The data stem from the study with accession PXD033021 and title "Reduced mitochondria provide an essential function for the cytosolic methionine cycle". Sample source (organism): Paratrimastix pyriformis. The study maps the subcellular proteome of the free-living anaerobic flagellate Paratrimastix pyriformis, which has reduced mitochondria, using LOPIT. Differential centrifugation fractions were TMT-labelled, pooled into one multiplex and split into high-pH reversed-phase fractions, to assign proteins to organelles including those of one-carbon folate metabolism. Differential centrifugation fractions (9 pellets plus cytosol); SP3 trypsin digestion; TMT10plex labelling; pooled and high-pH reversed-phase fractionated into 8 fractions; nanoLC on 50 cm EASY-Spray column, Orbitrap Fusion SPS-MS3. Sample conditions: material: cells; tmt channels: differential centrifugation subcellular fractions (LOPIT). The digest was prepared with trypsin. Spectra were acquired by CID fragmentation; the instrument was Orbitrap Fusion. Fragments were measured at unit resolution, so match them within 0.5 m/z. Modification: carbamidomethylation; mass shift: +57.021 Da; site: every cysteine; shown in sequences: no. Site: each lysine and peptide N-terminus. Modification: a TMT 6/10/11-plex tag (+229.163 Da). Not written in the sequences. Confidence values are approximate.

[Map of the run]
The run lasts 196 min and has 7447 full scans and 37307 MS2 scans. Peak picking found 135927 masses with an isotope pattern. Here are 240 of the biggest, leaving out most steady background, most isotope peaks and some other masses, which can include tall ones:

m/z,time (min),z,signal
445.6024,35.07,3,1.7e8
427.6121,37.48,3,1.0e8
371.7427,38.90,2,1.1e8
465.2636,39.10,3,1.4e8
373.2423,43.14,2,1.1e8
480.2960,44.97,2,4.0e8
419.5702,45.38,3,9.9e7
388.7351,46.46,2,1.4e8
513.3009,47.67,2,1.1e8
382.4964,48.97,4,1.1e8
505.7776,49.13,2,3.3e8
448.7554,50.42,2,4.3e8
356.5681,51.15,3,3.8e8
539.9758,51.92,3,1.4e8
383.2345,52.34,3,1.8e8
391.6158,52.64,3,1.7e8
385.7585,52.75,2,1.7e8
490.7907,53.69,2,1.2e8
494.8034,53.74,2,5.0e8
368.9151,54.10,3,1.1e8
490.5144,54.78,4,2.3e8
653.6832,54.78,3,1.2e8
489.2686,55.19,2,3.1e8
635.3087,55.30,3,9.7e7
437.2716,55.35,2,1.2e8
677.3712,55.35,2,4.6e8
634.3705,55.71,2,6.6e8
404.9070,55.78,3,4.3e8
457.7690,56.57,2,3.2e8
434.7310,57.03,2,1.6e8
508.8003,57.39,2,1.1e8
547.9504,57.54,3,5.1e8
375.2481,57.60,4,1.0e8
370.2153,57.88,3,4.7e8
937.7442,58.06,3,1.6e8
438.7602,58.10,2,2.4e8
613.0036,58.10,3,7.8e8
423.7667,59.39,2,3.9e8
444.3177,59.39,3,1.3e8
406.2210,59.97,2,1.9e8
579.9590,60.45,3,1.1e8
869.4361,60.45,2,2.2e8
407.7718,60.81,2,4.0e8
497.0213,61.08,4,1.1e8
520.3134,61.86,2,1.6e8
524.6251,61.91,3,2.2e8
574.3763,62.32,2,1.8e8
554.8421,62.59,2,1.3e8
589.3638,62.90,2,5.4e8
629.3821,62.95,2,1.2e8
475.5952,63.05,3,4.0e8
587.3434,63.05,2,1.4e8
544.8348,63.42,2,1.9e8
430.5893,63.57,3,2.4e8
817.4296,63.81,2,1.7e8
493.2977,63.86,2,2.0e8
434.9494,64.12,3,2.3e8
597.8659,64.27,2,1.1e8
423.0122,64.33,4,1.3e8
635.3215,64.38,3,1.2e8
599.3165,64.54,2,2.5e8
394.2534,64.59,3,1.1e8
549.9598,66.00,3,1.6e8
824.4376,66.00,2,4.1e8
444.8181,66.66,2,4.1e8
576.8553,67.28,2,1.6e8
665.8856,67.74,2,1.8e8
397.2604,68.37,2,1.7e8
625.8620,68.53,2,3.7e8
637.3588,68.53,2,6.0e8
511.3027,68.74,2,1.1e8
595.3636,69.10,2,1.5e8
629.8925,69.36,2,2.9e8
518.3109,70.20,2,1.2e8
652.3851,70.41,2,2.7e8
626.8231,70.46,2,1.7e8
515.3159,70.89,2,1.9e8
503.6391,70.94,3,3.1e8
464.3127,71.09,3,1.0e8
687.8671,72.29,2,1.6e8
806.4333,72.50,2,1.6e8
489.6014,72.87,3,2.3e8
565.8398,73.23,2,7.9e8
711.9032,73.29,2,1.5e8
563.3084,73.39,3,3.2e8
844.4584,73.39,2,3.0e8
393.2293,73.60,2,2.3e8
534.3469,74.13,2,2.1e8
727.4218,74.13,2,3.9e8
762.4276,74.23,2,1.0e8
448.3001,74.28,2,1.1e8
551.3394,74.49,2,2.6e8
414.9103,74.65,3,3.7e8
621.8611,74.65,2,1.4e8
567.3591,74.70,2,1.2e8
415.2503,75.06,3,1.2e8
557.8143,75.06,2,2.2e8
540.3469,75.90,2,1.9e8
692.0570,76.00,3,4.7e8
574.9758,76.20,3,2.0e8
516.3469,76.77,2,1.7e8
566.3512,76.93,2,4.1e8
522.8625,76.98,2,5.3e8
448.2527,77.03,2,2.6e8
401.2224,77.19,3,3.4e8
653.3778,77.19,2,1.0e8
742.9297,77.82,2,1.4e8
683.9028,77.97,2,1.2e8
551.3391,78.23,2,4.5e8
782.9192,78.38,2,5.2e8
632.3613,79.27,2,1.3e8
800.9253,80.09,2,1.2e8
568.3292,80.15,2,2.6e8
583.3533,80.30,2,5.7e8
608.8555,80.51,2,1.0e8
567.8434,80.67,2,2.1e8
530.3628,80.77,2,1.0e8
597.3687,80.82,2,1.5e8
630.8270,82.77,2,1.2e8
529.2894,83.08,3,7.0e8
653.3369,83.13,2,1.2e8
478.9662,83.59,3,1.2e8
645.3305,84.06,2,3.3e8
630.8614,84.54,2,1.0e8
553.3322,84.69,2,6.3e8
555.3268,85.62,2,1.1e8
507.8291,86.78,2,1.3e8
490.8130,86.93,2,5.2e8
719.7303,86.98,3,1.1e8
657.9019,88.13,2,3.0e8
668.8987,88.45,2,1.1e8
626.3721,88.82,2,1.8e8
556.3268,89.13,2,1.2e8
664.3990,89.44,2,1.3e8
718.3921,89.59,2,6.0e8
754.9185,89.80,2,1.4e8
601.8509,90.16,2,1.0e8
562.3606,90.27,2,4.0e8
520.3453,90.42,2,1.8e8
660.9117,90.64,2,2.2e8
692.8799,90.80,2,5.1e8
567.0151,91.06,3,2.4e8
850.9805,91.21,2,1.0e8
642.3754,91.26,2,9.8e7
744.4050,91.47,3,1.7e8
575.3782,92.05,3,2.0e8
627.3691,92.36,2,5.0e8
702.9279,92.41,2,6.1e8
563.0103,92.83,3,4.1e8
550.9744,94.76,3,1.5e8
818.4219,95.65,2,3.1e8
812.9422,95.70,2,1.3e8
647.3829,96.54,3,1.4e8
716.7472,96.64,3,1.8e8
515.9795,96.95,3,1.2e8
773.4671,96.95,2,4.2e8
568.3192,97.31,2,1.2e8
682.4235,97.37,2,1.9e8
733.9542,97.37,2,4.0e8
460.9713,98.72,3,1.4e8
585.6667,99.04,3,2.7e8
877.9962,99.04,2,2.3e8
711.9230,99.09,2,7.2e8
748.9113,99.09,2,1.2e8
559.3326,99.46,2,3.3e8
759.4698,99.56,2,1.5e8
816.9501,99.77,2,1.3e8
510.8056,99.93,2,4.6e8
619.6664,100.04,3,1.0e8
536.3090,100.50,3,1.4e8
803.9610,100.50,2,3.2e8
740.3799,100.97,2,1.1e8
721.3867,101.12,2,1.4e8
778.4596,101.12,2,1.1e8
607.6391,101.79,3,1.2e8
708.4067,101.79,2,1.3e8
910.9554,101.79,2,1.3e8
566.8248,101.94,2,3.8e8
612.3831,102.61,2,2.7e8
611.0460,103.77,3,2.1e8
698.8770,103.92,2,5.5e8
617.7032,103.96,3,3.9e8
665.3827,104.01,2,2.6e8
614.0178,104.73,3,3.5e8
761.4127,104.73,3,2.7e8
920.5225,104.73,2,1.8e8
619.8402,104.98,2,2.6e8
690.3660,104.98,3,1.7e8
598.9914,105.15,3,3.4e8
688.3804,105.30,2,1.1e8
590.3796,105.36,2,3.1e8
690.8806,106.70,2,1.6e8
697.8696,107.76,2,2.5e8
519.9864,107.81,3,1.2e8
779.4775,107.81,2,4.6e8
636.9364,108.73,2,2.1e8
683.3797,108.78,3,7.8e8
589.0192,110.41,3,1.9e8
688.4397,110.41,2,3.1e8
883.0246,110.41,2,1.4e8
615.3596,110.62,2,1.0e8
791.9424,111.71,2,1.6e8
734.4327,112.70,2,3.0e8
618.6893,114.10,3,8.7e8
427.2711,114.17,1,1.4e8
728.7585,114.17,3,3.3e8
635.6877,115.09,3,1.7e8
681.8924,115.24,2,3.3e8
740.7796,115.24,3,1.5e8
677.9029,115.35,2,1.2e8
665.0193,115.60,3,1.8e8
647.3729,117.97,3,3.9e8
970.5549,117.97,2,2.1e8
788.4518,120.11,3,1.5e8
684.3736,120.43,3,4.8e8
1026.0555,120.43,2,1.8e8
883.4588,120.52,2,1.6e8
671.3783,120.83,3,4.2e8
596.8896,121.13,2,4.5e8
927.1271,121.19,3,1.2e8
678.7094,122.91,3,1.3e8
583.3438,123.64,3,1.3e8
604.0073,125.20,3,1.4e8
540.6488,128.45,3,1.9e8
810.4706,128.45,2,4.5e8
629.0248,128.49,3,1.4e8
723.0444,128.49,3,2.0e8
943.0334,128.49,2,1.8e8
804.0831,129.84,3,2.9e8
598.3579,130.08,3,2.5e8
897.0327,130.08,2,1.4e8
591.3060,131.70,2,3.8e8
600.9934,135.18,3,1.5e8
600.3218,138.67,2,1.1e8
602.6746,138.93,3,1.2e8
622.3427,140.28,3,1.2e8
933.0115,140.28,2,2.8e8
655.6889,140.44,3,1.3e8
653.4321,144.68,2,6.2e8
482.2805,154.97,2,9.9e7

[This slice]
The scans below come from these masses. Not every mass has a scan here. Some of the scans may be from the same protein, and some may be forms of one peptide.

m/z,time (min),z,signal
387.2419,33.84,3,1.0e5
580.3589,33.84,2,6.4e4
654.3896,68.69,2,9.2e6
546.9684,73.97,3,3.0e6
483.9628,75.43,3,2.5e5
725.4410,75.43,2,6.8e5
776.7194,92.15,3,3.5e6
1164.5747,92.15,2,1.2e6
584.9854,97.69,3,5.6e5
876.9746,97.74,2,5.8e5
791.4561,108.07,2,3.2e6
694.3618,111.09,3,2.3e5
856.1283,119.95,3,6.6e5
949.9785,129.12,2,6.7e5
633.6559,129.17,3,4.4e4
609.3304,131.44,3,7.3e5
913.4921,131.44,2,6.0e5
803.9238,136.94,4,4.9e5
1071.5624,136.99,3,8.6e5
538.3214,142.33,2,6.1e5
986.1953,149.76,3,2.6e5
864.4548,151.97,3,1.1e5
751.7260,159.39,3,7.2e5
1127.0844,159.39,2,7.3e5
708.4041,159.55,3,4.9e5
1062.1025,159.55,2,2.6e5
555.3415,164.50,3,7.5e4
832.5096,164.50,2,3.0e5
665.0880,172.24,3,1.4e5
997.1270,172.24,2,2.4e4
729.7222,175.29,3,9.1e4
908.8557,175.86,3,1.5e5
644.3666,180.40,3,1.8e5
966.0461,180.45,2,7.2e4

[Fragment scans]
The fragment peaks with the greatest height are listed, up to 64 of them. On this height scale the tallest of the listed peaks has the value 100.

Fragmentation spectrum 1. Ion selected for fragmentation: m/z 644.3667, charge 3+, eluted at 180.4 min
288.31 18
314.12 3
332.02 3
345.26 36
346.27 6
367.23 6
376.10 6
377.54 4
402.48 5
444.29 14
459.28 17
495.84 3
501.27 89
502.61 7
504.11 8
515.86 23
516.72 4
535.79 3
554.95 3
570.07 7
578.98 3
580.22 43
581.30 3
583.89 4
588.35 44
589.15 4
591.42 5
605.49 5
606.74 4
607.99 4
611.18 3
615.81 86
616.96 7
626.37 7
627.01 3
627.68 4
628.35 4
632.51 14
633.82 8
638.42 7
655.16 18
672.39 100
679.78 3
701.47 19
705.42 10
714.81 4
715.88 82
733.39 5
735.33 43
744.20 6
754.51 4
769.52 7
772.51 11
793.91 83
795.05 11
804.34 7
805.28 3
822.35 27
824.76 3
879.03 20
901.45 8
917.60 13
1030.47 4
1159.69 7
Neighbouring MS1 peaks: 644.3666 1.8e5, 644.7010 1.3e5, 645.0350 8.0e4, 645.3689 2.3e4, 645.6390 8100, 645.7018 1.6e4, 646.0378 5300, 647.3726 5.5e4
Ion assignments: y2 +LR (288.31), y3 +G (345.26), y4 +V (444.29), y5 +G (501.27), y6 +S (588.35), y7 +L (701.47), y8 +A (772.51), y9 +E (901.45), b5 (733.39), b6 +A (804.34), b7 +L (917.60), b7^2 (459.28), b8^2 +L (515.86), b9 +E (1159.69), b9^2 (580.22), b10^2 +A (615.81), b11^2 +L (672.39), b12^2 +S (715.88), b14^2 +GV (793.91), b15^2 +G (822.35), b16^2 +L (879.03), y8-H2O (754.51), b13-H2O^2 (735.33), a5 (705.42), y6 isotope (589.15), b6 isotope (805.28)
Assignment: GESMVALLEALSGVGLR 99%
Protein: DmX protein 2 (PAPYR_9463, A0ABQ8UBZ1)

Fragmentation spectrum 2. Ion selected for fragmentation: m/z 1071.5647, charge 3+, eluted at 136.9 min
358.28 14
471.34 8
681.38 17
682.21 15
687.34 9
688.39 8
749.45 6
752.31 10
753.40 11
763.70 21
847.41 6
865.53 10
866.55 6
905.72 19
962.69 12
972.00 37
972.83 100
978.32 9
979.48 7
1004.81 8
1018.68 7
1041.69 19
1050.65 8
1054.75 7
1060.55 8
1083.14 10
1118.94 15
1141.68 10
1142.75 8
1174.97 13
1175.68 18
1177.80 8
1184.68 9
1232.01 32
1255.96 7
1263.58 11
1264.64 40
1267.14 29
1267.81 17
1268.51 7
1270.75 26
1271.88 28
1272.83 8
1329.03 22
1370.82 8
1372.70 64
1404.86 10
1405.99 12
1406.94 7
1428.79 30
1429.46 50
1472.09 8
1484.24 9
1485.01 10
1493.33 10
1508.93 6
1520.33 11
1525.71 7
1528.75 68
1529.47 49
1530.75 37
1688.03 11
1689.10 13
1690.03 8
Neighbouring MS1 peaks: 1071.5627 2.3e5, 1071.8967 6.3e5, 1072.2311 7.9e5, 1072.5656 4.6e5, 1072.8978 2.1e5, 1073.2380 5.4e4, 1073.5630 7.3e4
Ion assignments: y6 (681.38), y7 +A (752.31), y8 +L (865.53), y11 +QAL (1177.80), y13 +NI (1404.86), y16 +PGE (1688.03), y18^2 +VR (972.00), y22^2 (1263.58), b1 +Q (358.28), b2 +L (471.34), b4 +SE (687.34), b5 +C (847.41), b7 +FF (1141.68), b8 +E (1270.75), b10 +VR (1525.71), b10^2 (763.70), b15^2 (1018.68), b20^2 (1267.14), b10-NH3 (1508.93), b18^2 or y21-H2O^2 (1174.97), y8 isotope (866.55), b7 isotope (1142.75), y16 isotope (1689.10)
Assignment: QLSECFFEVRPGENIQALLAPSPQPR 99%
Protein: histidine kinase (PAPYR_5602, A0ABQ8UMS0)

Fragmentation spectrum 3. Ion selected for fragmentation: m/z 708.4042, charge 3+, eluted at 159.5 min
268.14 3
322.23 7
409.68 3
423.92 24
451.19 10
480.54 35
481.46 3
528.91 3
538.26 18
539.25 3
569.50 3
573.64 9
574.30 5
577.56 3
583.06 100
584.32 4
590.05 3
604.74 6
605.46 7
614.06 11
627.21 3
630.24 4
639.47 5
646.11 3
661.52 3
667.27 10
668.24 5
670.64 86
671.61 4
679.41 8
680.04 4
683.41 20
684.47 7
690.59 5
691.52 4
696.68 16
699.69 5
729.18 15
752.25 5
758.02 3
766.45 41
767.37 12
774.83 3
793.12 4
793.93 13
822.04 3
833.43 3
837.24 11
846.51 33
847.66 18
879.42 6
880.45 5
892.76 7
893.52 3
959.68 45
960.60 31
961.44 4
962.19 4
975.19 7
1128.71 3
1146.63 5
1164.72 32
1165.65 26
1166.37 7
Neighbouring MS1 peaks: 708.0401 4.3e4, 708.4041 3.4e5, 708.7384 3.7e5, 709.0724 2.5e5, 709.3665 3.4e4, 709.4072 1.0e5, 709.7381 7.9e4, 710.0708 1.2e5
Ion assignments: y2 +FR (322.23), y3 +E (451.19), y4 +S (538.26), y5 +E (667.27), y6 +V (766.45), y7 +I (879.42), y10 +PST (1164.72), y10^2 (583.06), y11^2 +L (639.47), b3 +LII (569.50), b4 +N (683.41), b5 +Y (846.51), b5^2 (423.92), b6 +L (959.68), b6^2 (480.54), b10^2 (679.41), b11^2 +V (729.18), b12^2 +E (793.93), b13^2 +S (837.24), b15^2 +EF (975.19), b9-H2O^2 (614.06), b10-H2O^2 (670.64), y4 isotope (539.25), y5 isotope (668.24), b4 isotope (684.47), y6 isotope (767.37), b5 isotope (847.66), b6 isotope (960.60), y10 isotope (1165.65)
Assignment: LIINYLPSTIVESEFR 99%
Protein: RRM domain-containing protein (PAPYR_2046, A0ABQ8UQN3)

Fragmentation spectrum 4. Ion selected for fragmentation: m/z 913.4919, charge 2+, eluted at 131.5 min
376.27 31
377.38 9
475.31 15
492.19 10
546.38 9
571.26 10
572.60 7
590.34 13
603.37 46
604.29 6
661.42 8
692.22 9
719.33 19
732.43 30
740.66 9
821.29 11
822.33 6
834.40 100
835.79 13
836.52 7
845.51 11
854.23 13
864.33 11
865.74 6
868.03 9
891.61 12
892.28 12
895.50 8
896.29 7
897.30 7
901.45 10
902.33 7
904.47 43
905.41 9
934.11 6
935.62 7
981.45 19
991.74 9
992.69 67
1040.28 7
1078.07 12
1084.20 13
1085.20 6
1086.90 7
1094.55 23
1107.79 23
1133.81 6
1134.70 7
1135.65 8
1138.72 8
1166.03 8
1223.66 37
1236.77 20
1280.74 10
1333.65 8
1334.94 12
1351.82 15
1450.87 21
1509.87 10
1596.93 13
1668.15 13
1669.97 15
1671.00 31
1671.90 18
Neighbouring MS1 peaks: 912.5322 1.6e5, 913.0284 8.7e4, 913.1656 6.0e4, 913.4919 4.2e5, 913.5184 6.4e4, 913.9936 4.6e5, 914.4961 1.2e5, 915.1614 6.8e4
Ion assignments: y1 +K (376.27), y2 +V (475.31), y3 +A (546.38), y4 +G (603.37), y5 +E (732.43), y6 +I (845.51), y7 +F (992.69), y9 +ED (1236.77), y11 +CI (1509.87), b3 +SCI (590.34), b4 +E (719.33), b5 +D (834.40), b6 +F (981.45), b7 +I (1094.55), b8 +E (1223.66), b9 +G (1280.74), b10-H2O (1333.65), p-H2O^2 (904.47), y1 isotope (377.38), y4 isotope (604.29)
Assignment: SCIEDFIEGAVK 99%
Protein: Pre-mRNA-splicing factor ATP-dependent RNA helicase PRP16 (PAPYR_1186, A0ABQ8USB4)

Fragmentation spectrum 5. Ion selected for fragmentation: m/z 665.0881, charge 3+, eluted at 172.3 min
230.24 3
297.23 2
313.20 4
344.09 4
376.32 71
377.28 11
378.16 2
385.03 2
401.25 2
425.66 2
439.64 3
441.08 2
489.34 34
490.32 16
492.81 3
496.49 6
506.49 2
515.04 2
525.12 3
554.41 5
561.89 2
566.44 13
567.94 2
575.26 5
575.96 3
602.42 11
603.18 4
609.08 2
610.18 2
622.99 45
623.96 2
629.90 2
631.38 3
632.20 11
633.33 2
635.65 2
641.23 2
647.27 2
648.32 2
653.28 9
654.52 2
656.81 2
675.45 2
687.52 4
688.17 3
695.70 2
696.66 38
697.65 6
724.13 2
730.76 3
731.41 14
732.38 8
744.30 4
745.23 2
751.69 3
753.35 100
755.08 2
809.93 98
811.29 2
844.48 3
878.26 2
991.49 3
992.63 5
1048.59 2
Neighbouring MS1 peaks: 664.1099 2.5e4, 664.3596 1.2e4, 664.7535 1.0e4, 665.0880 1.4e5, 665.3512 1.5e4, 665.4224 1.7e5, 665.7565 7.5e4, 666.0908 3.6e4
Ion assignments: y1 +K (376.32), y2 +L (489.34), y3 +L (602.42), y4 +E (731.41), y5 +L (844.48), b1 +N (344.09), b3 +PL (554.41), b7 (991.49), b7^2 (496.49), b8 +G (1048.59), b10^2 +TL (632.20), b11^2 +E (696.66), b12^2 +L (753.35), b13^2 +L (809.93), b9-H2O^2 (566.44), b10-H2O^2 (622.99), y1 isotope (377.28), y4 isotope (732.38)
Assignment: NPLNPLLGTLELLK 99%
Protein: histidine kinase (PAPYR_5602, A0ABQ8UMS0)

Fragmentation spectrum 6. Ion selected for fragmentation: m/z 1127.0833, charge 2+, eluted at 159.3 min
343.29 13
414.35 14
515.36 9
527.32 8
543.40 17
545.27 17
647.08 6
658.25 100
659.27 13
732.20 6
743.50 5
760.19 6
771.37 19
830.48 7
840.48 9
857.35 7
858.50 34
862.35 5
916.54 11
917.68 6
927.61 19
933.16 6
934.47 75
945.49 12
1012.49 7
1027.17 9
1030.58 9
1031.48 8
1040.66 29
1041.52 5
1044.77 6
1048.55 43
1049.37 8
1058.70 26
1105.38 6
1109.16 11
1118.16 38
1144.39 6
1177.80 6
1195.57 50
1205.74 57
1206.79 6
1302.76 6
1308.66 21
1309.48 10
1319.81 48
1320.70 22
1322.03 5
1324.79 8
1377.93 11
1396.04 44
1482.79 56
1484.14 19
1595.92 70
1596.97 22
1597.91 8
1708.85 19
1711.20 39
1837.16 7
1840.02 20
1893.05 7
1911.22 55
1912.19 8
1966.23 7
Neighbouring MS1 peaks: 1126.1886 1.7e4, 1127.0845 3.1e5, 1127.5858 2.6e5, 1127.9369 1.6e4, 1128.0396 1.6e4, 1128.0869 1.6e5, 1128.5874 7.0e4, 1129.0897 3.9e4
Ion assignments: y4 (545.27), y7 +PYE (934.47), y8 +N (1048.55), y9 +F (1195.57), y10 +L (1308.66), y11 +S (1396.04), y12 +S (1482.79), y13 +L (1595.92), y14 +D (1711.20), y15 +E (1840.02), y16 +A (1911.22), b1 +I (343.29), b2 +A (414.35), b3 +E (543.40), b4 +D (658.25), b5 +L (771.37), b6 +S (858.50), b7 +S (945.49), b8 +L (1058.70), b9 +F (1205.74), b10 +N (1319.81), b13 +PYE (1708.85), b14 +Q (1837.16), b15 +E (1966.23), y4-H2O (527.32), y7-H2O (916.54), y16-H2O (1893.05), b6-H2O (840.48), b7-H2O (927.61), b8-H2O (1040.66), b10-NH3 (1302.76), a3 (515.36), a5 (743.50), a6 (830.48), y8-H2O or a8 (1030.58), p-H2O^2 (1118.16), b4 isotope (659.27), b8-H2O isotope (1041.52), y8 isotope (1049.37), b9 isotope (1206.79), y10 isotope (1309.48), b10 isotope (1320.70), y13 isotope (1596.97), y16 isotope (1912.19)
Assignment: IAEDLSSLFNPYEQELR 99%
Protein: histidine kinase (PAPYR_5602, A0ABQ8UMS0)

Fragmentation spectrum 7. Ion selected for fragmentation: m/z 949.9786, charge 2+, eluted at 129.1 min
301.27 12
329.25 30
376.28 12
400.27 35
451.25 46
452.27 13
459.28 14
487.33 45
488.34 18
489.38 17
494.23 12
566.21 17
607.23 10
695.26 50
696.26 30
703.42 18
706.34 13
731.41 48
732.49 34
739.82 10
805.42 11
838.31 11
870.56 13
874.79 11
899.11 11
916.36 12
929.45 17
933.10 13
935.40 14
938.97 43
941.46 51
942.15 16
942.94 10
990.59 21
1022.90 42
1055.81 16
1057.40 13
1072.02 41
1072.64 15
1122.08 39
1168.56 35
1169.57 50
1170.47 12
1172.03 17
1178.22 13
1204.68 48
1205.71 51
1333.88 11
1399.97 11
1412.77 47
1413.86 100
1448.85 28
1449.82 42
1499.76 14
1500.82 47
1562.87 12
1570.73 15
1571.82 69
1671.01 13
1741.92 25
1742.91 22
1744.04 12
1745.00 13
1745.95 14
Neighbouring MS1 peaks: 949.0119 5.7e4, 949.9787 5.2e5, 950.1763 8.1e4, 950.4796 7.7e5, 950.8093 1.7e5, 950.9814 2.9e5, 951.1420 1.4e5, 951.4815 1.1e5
Ion assignments: y3 +LYR (451.25), y4 +D (566.21), y5 +E (695.26), y9 (1168.56), y11 +PF (1412.77), y12 +S (1499.76), y13 +A (1570.73), b1 +V (329.25), b2 +A (400.27), b3 +S (487.33), b5 +PF (731.41), b9 (1204.68), b11 +ED (1448.85), b8-NH3 (1072.64), a1 (301.27), a3 (459.28), a5 (703.42), p-H2O^2 (941.46), y3 isotope (452.27), b3 isotope (488.34), y5 isotope (696.26)
Assignment: VASPFPNFDEDLYR 99%
Protein: Uncharacterized protein (PAPYR_3108, A0ABQ8UMT5)

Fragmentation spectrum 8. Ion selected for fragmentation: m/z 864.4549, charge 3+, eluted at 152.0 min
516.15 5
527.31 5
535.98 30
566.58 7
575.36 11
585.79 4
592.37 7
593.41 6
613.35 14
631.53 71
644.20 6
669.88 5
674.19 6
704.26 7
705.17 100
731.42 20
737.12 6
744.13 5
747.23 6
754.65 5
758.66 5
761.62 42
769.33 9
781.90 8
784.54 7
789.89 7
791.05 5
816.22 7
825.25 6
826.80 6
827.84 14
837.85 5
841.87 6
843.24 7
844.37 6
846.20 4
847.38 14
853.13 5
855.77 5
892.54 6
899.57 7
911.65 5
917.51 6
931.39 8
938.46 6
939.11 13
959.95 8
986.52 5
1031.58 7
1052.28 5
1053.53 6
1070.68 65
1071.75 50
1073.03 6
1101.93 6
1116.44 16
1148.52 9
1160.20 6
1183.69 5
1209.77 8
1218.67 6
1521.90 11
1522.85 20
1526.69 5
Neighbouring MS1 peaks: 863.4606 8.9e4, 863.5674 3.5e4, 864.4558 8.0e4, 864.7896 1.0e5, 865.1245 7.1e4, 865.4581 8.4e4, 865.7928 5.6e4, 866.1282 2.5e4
Ion assignments: y7 (731.42), y11 (1070.68), y11^2 (535.98), y12 +I (1183.69), y12^2 (592.37), y16^2 (827.84), b6 (938.46), b8 +PI (1148.52), b9^2 +L (631.53), b10^2 +F (705.17), b11 +I (1521.90), b11^2 (761.62), b16^2 (959.95), y8-H2O (784.54), y11 isotope (1071.75)
Assignment: EM(ox)LDGFPILFIPGNAGSANQVR 90%
Protein: Hydrolase (PAPYR_455, A0ABQ8UVR1)

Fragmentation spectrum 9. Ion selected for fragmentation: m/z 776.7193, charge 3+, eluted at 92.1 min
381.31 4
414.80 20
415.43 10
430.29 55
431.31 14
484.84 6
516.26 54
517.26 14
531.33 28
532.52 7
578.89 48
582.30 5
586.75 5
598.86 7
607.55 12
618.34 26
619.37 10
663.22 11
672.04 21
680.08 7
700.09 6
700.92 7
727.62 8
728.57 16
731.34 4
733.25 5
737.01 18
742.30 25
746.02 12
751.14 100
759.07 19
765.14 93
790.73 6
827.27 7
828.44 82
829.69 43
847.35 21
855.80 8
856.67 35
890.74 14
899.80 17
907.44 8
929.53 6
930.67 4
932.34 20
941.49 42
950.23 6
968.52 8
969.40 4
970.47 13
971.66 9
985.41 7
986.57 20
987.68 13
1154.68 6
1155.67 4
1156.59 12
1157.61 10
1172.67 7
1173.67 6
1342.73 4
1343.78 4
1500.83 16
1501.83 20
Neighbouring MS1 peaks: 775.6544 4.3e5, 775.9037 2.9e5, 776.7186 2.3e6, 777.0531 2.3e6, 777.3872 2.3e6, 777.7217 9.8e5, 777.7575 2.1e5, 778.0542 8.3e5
Ion assignments: y4 (430.29), y5 +T (531.33), y6 +S (618.34), y7 +L (731.34), y8 +P (828.44), y8^2 (414.80), y9 +T (929.53), y10 +G (986.57), y12 +GE (1172.67), y12^2 (586.75), y13^2 +W (680.08), y14^2 +N (737.01), b3 +GGA (415.43), b4 +T (516.26), b7 +PGG (727.62), b9 +EN (970.47), b10 +W (1156.59), b10^2 (578.89), b11^2 +G (607.55), b12 +E (1342.73), b12^2 (672.04), b14 +GT (1500.83), b14^2 (751.14), b17^2 +PLS (899.80), b18^2 +T (950.23), y10-H2O (968.52), y12-H2O (1154.68), b17-H2O^2 (890.74), y4 isotope (431.31), b4 isotope (517.26), y5 isotope (532.52), y6 isotope (619.37), y9 isotope (930.67), y10-H2O isotope (969.40), b9 isotope (971.66), y10 isotope (987.68), y12-H2O isotope (1155.67), b10 isotope (1157.61), y12 isotope (1173.67), b12 isotope (1343.78)
Assignment: GGATPGGENWGEGTPLSTPTGR 99%
Protein: Nuclear pore complex protein Nup53 (PAPYR_3966, A0ABQ8UN55)

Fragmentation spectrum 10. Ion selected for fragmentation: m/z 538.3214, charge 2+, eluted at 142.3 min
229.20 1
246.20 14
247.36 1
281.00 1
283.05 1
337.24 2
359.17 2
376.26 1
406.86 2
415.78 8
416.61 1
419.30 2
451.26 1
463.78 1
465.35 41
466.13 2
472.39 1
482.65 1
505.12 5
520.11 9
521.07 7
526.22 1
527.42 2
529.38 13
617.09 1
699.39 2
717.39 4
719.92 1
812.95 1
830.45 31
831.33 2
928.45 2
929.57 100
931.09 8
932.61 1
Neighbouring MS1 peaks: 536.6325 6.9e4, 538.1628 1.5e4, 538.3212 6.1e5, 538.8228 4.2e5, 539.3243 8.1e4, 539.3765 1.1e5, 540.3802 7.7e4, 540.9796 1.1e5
Ion assignments: y2 +VQ (246.20), b4 (717.39), b5 +L (830.45), b6 +V (929.57), b4-H2O (699.39), b5 isotope (831.33)
Assignment: WLSTLVQ 75%
Protein: Methionine synthase (PAPYR_5127, A0ABQ8UIL8), if the peptide is right

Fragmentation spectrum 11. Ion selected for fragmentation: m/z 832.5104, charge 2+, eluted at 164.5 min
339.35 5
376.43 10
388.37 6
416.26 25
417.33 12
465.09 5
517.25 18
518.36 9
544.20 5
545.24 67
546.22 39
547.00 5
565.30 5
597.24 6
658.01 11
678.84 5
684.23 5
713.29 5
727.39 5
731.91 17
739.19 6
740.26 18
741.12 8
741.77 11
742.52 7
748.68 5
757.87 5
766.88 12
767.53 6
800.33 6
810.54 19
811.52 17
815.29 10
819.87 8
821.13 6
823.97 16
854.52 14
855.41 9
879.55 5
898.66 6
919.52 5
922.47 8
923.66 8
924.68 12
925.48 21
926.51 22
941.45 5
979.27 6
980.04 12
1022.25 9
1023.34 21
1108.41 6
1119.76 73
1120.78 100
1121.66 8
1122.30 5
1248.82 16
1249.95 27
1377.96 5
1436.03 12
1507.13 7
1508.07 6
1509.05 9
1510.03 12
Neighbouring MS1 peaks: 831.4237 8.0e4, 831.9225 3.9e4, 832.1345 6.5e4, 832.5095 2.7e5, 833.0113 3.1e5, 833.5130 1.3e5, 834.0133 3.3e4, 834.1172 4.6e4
Ion assignments: y8 (810.54), y9 +L (923.66), y11 +PV (1119.76), y12 +E (1248.82), b1 +W (416.26), b2 +E (545.24), b5 +PVL (854.52), b6 +A (925.48), a1 (388.37), a2 (517.25), b5 isotope (855.41)
Assignment: WEPVLAPLGALLR 99%
Protein: DmX protein 2 (PAPYR_9463, A0ABQ8UBZ1)

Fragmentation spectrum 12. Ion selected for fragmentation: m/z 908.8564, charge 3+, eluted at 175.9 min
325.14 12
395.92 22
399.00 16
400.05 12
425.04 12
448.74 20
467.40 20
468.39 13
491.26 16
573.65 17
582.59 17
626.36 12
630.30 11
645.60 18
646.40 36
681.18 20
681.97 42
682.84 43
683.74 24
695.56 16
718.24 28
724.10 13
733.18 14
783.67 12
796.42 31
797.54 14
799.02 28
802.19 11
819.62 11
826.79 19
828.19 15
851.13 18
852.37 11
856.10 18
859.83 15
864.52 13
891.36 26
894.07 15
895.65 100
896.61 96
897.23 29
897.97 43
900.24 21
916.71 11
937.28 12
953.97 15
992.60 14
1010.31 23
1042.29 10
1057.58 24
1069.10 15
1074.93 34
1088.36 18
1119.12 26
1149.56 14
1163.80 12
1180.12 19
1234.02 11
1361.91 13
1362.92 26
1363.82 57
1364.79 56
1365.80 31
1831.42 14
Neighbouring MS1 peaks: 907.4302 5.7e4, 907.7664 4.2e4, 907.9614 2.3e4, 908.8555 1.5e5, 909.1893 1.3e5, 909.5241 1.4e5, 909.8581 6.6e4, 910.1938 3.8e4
Ion assignments: y13 (1363.82), y13^2 (682.84), y14^2 +A (718.24), b4 (626.36), b6 +GL (796.42), b6^2 (399.00), b7 +V (895.65), b13 (1361.91), b18^2 (894.07), b8 or y9-NH3 (992.60), b6 isotope (797.54), y13 isotope (1364.79)
Assignment: VALLGLVPGLGAAPGAEALTYADLSR 90%
Protein: histidine kinase (PAPYR_5602, A0ABQ8UMS0)

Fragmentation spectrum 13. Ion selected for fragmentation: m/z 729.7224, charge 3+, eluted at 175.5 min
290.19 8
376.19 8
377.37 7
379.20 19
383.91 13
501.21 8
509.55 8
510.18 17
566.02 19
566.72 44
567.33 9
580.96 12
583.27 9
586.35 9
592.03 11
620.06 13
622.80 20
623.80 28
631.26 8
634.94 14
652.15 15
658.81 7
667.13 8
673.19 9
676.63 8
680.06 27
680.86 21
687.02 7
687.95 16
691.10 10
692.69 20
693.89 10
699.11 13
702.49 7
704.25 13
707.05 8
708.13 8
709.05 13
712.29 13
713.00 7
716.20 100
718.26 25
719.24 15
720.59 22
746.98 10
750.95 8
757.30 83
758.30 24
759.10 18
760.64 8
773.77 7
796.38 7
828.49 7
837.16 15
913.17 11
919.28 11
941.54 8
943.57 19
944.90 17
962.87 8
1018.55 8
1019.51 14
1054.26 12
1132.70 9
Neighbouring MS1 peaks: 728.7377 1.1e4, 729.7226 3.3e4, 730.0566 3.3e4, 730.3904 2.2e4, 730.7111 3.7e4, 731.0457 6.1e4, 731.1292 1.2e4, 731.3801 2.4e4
Ion assignments: y2 +DR (290.19), y7 (757.30), y7^2 (379.20), y8 +A (828.49), b3 +SAI (501.21), b8 (1018.55), b9^2 +L (566.72), b10^2 +L (622.80), b12^2 +DA (716.20), b12-H2O^2 (707.05), b7-H2O or y9 (943.57), y7 isotope (758.30)
Assignment: SAIAFIEGLLDAPPTGDDR 90%
Protein: diphosphoinositol-pentakisphosphate 1-kinase (PAPYR_3473, A0ABQ8UMM9)

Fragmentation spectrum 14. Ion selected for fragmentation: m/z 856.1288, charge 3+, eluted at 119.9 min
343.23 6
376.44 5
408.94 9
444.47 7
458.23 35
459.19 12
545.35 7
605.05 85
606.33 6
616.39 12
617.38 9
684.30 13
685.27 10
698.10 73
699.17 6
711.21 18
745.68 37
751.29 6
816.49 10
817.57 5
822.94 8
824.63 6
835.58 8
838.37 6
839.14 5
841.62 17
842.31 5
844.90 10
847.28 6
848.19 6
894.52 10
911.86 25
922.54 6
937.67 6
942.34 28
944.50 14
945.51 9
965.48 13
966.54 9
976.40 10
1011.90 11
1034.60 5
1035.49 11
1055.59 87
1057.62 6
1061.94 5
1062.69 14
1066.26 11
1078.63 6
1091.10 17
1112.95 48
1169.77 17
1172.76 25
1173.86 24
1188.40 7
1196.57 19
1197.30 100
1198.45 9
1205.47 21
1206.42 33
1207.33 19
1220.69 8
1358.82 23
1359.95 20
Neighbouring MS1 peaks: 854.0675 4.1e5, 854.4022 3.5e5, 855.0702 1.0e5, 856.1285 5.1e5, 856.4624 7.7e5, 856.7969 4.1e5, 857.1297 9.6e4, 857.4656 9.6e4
Ion assignments: y4 (458.23), y6 +PE (684.30), y11^2 (605.05), y13^2 +AD (698.10), y17^2 (911.86), y18^2 +E (976.40), y19^2 +A (1011.90), y21^2 +TT (1112.95), b1 +L (343.23), b2 +T (444.47), b3 +T (545.35), b4 +A (616.39), b5 +E (745.68), b6 +A (816.49), b6^2 (408.94), b7 +Q (944.50), b8 +L (1057.62), b9 +D (1172.76), b11 +AD (1358.82), b16^2 (942.34), b21^2 (1196.57), y8-NH3 (894.52), y10-NH3 (1078.63), y4 isotope (459.19), b6 isotope (817.57), b7 isotope (945.51), b11 isotope (1359.95)
Assignment: LTTAEAQLDADLLAARPEAPDR 99%
Protein: DmX protein 2 (PAPYR_9463, A0ABQ8UBZ1)

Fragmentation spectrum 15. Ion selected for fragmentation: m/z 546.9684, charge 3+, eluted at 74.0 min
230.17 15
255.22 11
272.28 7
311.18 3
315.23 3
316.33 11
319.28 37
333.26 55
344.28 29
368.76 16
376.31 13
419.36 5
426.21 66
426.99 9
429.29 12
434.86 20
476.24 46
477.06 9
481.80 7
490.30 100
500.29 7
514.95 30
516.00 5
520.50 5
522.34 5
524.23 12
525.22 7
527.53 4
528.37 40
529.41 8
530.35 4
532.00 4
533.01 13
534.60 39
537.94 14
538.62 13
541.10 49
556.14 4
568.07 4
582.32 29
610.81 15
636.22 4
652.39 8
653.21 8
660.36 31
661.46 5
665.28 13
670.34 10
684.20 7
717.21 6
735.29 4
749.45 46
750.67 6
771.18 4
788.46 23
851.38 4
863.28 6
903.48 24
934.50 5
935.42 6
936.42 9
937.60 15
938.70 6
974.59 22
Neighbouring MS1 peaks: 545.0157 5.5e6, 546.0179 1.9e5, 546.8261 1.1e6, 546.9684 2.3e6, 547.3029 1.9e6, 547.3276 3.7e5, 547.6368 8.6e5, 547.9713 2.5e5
Ion assignments: y2 +PR (272.28), y3 +F (419.36), y4 +G (476.24), y6 +LA (660.36), y7 +Q (788.46), y8 +D (903.48), y9 +A (974.59), y12^2 +QVH (670.34), b2 +AQ (429.29), b3 +V (528.37), b4 +H (665.28), b4^2 (333.26), b5^2 +A (368.76), b6 +D (851.38), b6^2 (426.21), b7^2 +Q (490.30), b9^2 +LA (582.32), b10^2 +G (610.81), y2-NH3 (255.22), b8-H2O^2 (537.94), a3 (500.29), p-H2O^3 (541.10), y4 isotope (477.06), b3 isotope (529.41), y6 isotope (661.46)
Assignment: AQVHADQLAGFPR 99%
Protein: histidine kinase (PAPYR_5602, A0ABQ8UMS0)

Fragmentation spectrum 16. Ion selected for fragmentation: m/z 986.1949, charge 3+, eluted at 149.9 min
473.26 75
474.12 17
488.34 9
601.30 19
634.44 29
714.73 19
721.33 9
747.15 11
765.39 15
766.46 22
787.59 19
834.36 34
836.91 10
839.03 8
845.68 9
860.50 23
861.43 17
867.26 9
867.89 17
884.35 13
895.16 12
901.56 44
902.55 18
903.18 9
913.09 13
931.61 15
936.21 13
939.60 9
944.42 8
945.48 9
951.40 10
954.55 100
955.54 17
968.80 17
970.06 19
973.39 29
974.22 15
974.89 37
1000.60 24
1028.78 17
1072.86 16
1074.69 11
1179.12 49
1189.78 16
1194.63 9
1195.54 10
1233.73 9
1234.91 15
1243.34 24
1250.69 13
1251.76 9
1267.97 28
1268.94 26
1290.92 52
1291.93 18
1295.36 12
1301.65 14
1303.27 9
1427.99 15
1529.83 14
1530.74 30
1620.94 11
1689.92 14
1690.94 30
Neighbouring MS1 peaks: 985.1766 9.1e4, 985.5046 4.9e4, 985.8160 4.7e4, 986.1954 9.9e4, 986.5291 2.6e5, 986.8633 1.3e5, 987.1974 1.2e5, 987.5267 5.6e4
Ion assignments: none
Assignment: unassigned

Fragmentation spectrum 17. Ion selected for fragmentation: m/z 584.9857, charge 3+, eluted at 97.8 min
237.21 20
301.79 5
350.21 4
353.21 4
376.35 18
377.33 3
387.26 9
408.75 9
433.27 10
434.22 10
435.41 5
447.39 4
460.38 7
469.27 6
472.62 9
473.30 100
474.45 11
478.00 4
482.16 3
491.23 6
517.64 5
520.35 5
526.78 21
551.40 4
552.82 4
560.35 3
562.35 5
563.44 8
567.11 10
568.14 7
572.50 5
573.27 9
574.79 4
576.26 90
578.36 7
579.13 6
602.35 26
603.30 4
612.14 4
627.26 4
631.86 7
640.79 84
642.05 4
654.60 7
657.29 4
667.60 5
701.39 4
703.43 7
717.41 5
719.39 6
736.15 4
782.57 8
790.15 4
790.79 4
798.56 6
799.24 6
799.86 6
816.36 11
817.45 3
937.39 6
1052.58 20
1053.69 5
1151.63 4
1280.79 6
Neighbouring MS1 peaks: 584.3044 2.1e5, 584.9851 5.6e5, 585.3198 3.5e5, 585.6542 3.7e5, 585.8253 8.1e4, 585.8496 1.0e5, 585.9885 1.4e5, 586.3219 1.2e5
Ion assignments: y1 +K (376.35), y2 +P (473.30), y2^2 (237.21), y3 +E (602.35), y3^2 (301.79), y4 +V (701.39), y5 +D (816.36), y5^2 (408.75), b5 (703.43), b8 +SFD (1052.58), b8^2 (526.78), b9 +V (1151.63), b9^2 (576.26), b10^2 +E (640.79), y5-H2O (798.56), b10-H2O^2 (631.86), y1 isotope (377.33), y2 isotope (474.45), y3 isotope (603.30), y5 isotope (817.45), b8 isotope (1053.69)
Assignment: SLGSESFDVEPK 99%
Protein: Nuclear pore complex protein Nup53 (PAPYR_3966, A0ABQ8UN55)

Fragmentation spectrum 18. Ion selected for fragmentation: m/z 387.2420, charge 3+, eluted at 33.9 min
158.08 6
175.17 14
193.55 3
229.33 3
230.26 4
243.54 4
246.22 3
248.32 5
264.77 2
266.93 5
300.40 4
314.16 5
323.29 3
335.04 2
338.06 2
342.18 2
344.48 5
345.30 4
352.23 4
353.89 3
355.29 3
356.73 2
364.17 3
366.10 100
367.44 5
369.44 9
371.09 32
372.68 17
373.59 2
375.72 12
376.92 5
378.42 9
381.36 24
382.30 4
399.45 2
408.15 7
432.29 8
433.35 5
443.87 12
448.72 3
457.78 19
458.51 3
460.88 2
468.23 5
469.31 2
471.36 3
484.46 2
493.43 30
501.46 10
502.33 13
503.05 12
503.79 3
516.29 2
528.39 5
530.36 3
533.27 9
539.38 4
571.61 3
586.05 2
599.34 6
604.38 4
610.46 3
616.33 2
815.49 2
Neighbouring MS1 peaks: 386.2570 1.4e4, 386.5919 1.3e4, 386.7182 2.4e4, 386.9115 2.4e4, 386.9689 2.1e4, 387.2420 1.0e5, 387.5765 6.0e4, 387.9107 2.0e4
Ion assignments: y1 +R (175.17), y2 +A (246.22), y4 +SV (432.29), y5 +T (533.27), y6 +A (604.38), b6 (815.49), b7^2 +V (457.78), b8^2 +A (493.43), a3 (528.39), p-H2O^3 (381.36)
Assignment: RVAATSVAR 99%
Protein: Pre-mRNA-splicing factor ATP-dependent RNA helicase PRP16 (PAPYR_1186, A0ABQ8USB4)

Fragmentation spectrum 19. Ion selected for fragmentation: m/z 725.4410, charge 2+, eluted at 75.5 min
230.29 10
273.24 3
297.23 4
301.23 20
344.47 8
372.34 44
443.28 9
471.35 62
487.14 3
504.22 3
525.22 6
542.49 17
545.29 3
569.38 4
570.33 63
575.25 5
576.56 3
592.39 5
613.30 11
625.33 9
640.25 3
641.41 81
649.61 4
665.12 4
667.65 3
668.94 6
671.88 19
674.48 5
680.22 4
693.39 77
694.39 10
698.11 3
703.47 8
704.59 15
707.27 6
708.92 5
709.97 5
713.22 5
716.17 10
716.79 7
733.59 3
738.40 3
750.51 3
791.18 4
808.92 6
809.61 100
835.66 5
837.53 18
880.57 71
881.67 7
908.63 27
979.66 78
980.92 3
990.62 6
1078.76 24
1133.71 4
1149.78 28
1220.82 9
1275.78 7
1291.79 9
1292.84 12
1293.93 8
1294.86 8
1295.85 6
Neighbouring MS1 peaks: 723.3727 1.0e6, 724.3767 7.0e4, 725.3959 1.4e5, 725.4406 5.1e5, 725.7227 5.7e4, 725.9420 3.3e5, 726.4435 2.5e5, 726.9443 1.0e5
Ion assignments: y6 (613.30), y8 +PV (809.61), y9 +A (880.57), y10 +V (979.66), y11 +V (1078.76), y12 +A (1149.78), b1 +A (301.23), b2 +A (372.34), b3 +V (471.35), b4 +V (570.33), b5 +A (641.41), b6 +P (738.40), b7 +V (837.53), b8 +A (908.63), b10 +PQ (1133.71), b12 +AA (1275.78), a1 (273.24), a2 (344.47), a3 (443.28), y5 or a4 (542.49), y9 isotope (881.67)
Assignment: AAVVAPVAPQAAR 99%
Protein: DmX protein 2 (PAPYR_9463, A0ABQ8UBZ1)

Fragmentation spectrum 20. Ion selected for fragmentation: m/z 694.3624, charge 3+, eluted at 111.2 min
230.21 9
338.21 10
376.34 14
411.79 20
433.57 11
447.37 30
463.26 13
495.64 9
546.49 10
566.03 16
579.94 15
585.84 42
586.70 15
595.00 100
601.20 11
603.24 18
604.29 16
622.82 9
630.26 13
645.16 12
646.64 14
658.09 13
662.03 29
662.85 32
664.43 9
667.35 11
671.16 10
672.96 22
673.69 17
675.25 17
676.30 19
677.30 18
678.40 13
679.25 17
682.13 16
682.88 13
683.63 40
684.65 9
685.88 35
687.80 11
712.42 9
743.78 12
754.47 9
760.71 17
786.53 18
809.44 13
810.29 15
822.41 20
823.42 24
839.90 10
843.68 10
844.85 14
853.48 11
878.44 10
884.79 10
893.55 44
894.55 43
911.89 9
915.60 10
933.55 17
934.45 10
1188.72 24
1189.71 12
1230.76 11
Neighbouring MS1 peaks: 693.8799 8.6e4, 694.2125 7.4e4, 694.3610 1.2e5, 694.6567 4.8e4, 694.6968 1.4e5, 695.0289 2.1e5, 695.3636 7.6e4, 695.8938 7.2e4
Ion assignments: y2 +YR (338.21), y7 (933.55), y10 +PTG (1188.72), y10^2 (595.00), y11^2 +A (630.26), b4 (675.25), b5 +F (822.41), b6 +A (893.55), y10-H2O^2 (585.84), b9-H2O^2 (566.03), a2 (463.26), y9^2 or b8^2 (546.49), y7 isotope (934.45), y10 isotope (1189.71)
Assignment: TCLAFAPTGPQLEQYR 99%
Protein: histidine kinase (PAPYR_5602, A0ABQ8UMS0)

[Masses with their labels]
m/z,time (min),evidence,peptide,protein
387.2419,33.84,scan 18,RVAATSVAR,Pre-mRNA-splicing factor ATP-dependent RNA helicase PRP16 (A0ABQ8USB4)
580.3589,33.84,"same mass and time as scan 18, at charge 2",RVAATSVAR,Pre-mRNA-splicing factor ATP-dependent RNA helicase PRP16 (A0ABQ8USB4)
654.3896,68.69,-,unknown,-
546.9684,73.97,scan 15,AQVHADQLAGFPR,histidine kinase (A0ABQ8UMS0)
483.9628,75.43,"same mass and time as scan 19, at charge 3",AAVVAPVAPQAAR,DmX protein 2 (A0ABQ8UBZ1)
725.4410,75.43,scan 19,AAVVAPVAPQAAR,DmX protein 2 (A0ABQ8UBZ1)
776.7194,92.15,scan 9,GGATPGGENWGEGTPLSTPTGR,Nuclear pore complex protein Nup53 (A0ABQ8UN55)
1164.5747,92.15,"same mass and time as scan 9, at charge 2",GGATPGGENWGEGTPLSTPTGR,Nuclear pore complex protein Nup53 (A0ABQ8UN55)
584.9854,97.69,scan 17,SLGSESFDVEPK,Nuclear pore complex protein Nup53 (A0ABQ8UN55)
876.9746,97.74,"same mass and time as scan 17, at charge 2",SLGSESFDVEPK,Nuclear pore complex protein Nup53 (A0ABQ8UN55)
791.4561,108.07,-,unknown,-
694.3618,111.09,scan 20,TCLAFAPTGPQLEQYR,histidine kinase (A0ABQ8UMS0)
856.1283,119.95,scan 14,LTTAEAQLDADLLAARPEAPDR,DmX protein 2 (A0ABQ8UBZ1)
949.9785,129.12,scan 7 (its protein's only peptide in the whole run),VASPFPNFDEDLYR,Uncharacterized protein (A0ABQ8UMT5) (rests on one peptide)
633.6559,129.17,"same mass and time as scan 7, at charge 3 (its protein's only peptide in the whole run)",VASPFPNFDEDLYR,Uncharacterized protein (A0ABQ8UMT5) (rests on one peptide)
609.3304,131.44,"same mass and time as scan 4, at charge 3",SCIEDFIEGAVK,Pre-mRNA-splicing factor ATP-dependent RNA helicase PRP16 (A0ABQ8USB4)
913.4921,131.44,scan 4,SCIEDFIEGAVK,Pre-mRNA-splicing factor ATP-dependent RNA helicase PRP16 (A0ABQ8USB4)
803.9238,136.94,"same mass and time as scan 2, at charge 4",QLSECFFEVRPGENIQALLAPSPQPR,histidine kinase (A0ABQ8UMS0)
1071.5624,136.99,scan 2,QLSECFFEVRPGENIQALLAPSPQPR,histidine kinase (A0ABQ8UMS0)
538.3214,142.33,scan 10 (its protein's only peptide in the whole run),WLSTLVQ (uncertain),"Methionine synthase (A0ABQ8UIL8), if the peptide is right (rests on one peptide)"
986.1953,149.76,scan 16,unknown,-
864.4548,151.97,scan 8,EM(ox)LDGFPILFIPGNAGSANQVR,Hydrolase (A0ABQ8UVR1)
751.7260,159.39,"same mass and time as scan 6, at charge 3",IAEDLSSLFNPYEQELR,histidine kinase (A0ABQ8UMS0)
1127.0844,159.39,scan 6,IAEDLSSLFNPYEQELR,histidine kinase (A0ABQ8UMS0)
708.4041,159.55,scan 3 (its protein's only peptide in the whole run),LIINYLPSTIVESEFR,RRM domain-containing protein (A0ABQ8UQN3) (rests on one peptide)
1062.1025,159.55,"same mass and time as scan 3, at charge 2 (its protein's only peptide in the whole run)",LIINYLPSTIVESEFR,RRM domain-containing protein (A0ABQ8UQN3) (rests on one peptide)
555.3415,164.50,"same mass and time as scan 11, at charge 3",WEPVLAPLGALLR,DmX protein 2 (A0ABQ8UBZ1)
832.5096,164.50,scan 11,WEPVLAPLGALLR,DmX protein 2 (A0ABQ8UBZ1)
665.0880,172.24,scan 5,NPLNPLLGTLELLK,histidine kinase (A0ABQ8UMS0)
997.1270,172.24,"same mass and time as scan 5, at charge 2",NPLNPLLGTLELLK,histidine kinase (A0ABQ8UMS0)
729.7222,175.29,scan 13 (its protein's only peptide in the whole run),SAIAFIEGLLDAPPTGDDR,diphosphoinositol-pentakisphosphate 1-kinase (A0ABQ8UMM9) (rests on one peptide)
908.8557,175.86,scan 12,VALLGLVPGLGAAPGAEALTYADLSR,histidine kinase (A0ABQ8UMS0)
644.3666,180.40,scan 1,GESMVALLEALSGVGLR,DmX protein 2 (A0ABQ8UBZ1)
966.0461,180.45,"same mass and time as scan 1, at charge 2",GESMVALLEALSGVGLR,DmX protein 2 (A0ABQ8UBZ1)

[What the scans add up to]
- Scans 1, 11, 14 and 19: 4 peptides of DmX protein 2 (PAPYR_9463, A0ABQ8UBZ1). These scans cover residues 1015-1031, 2632-2653, 2784-2796 and 2944-2956 of its 3948 residues.
- Scans 2, 5, 6, 12, 15 and 20: 6 peptides of histidine kinase (PAPYR_5602, A0ABQ8UMS0). These scans cover residues 148-164, 193-205, 732-757, 869-884, 1936-1961 and 3796-3809 of its 5354 residues.
- Scans 4 and 18: 2 peptides of Pre-mRNA-splicing factor ATP-dependent RNA helicase PRP16 (PAPYR_1186, A0ABQ8USB4). These scans cover residues 514-522 and 676-687 of its 925 residues.
- Scans 9 and 17: 2 peptides of Nuclear pore complex protein Nup53 (PAPYR_3966, A0ABQ8UN55). These scans cover residues 104-125 and 249-260 of its 284 residues.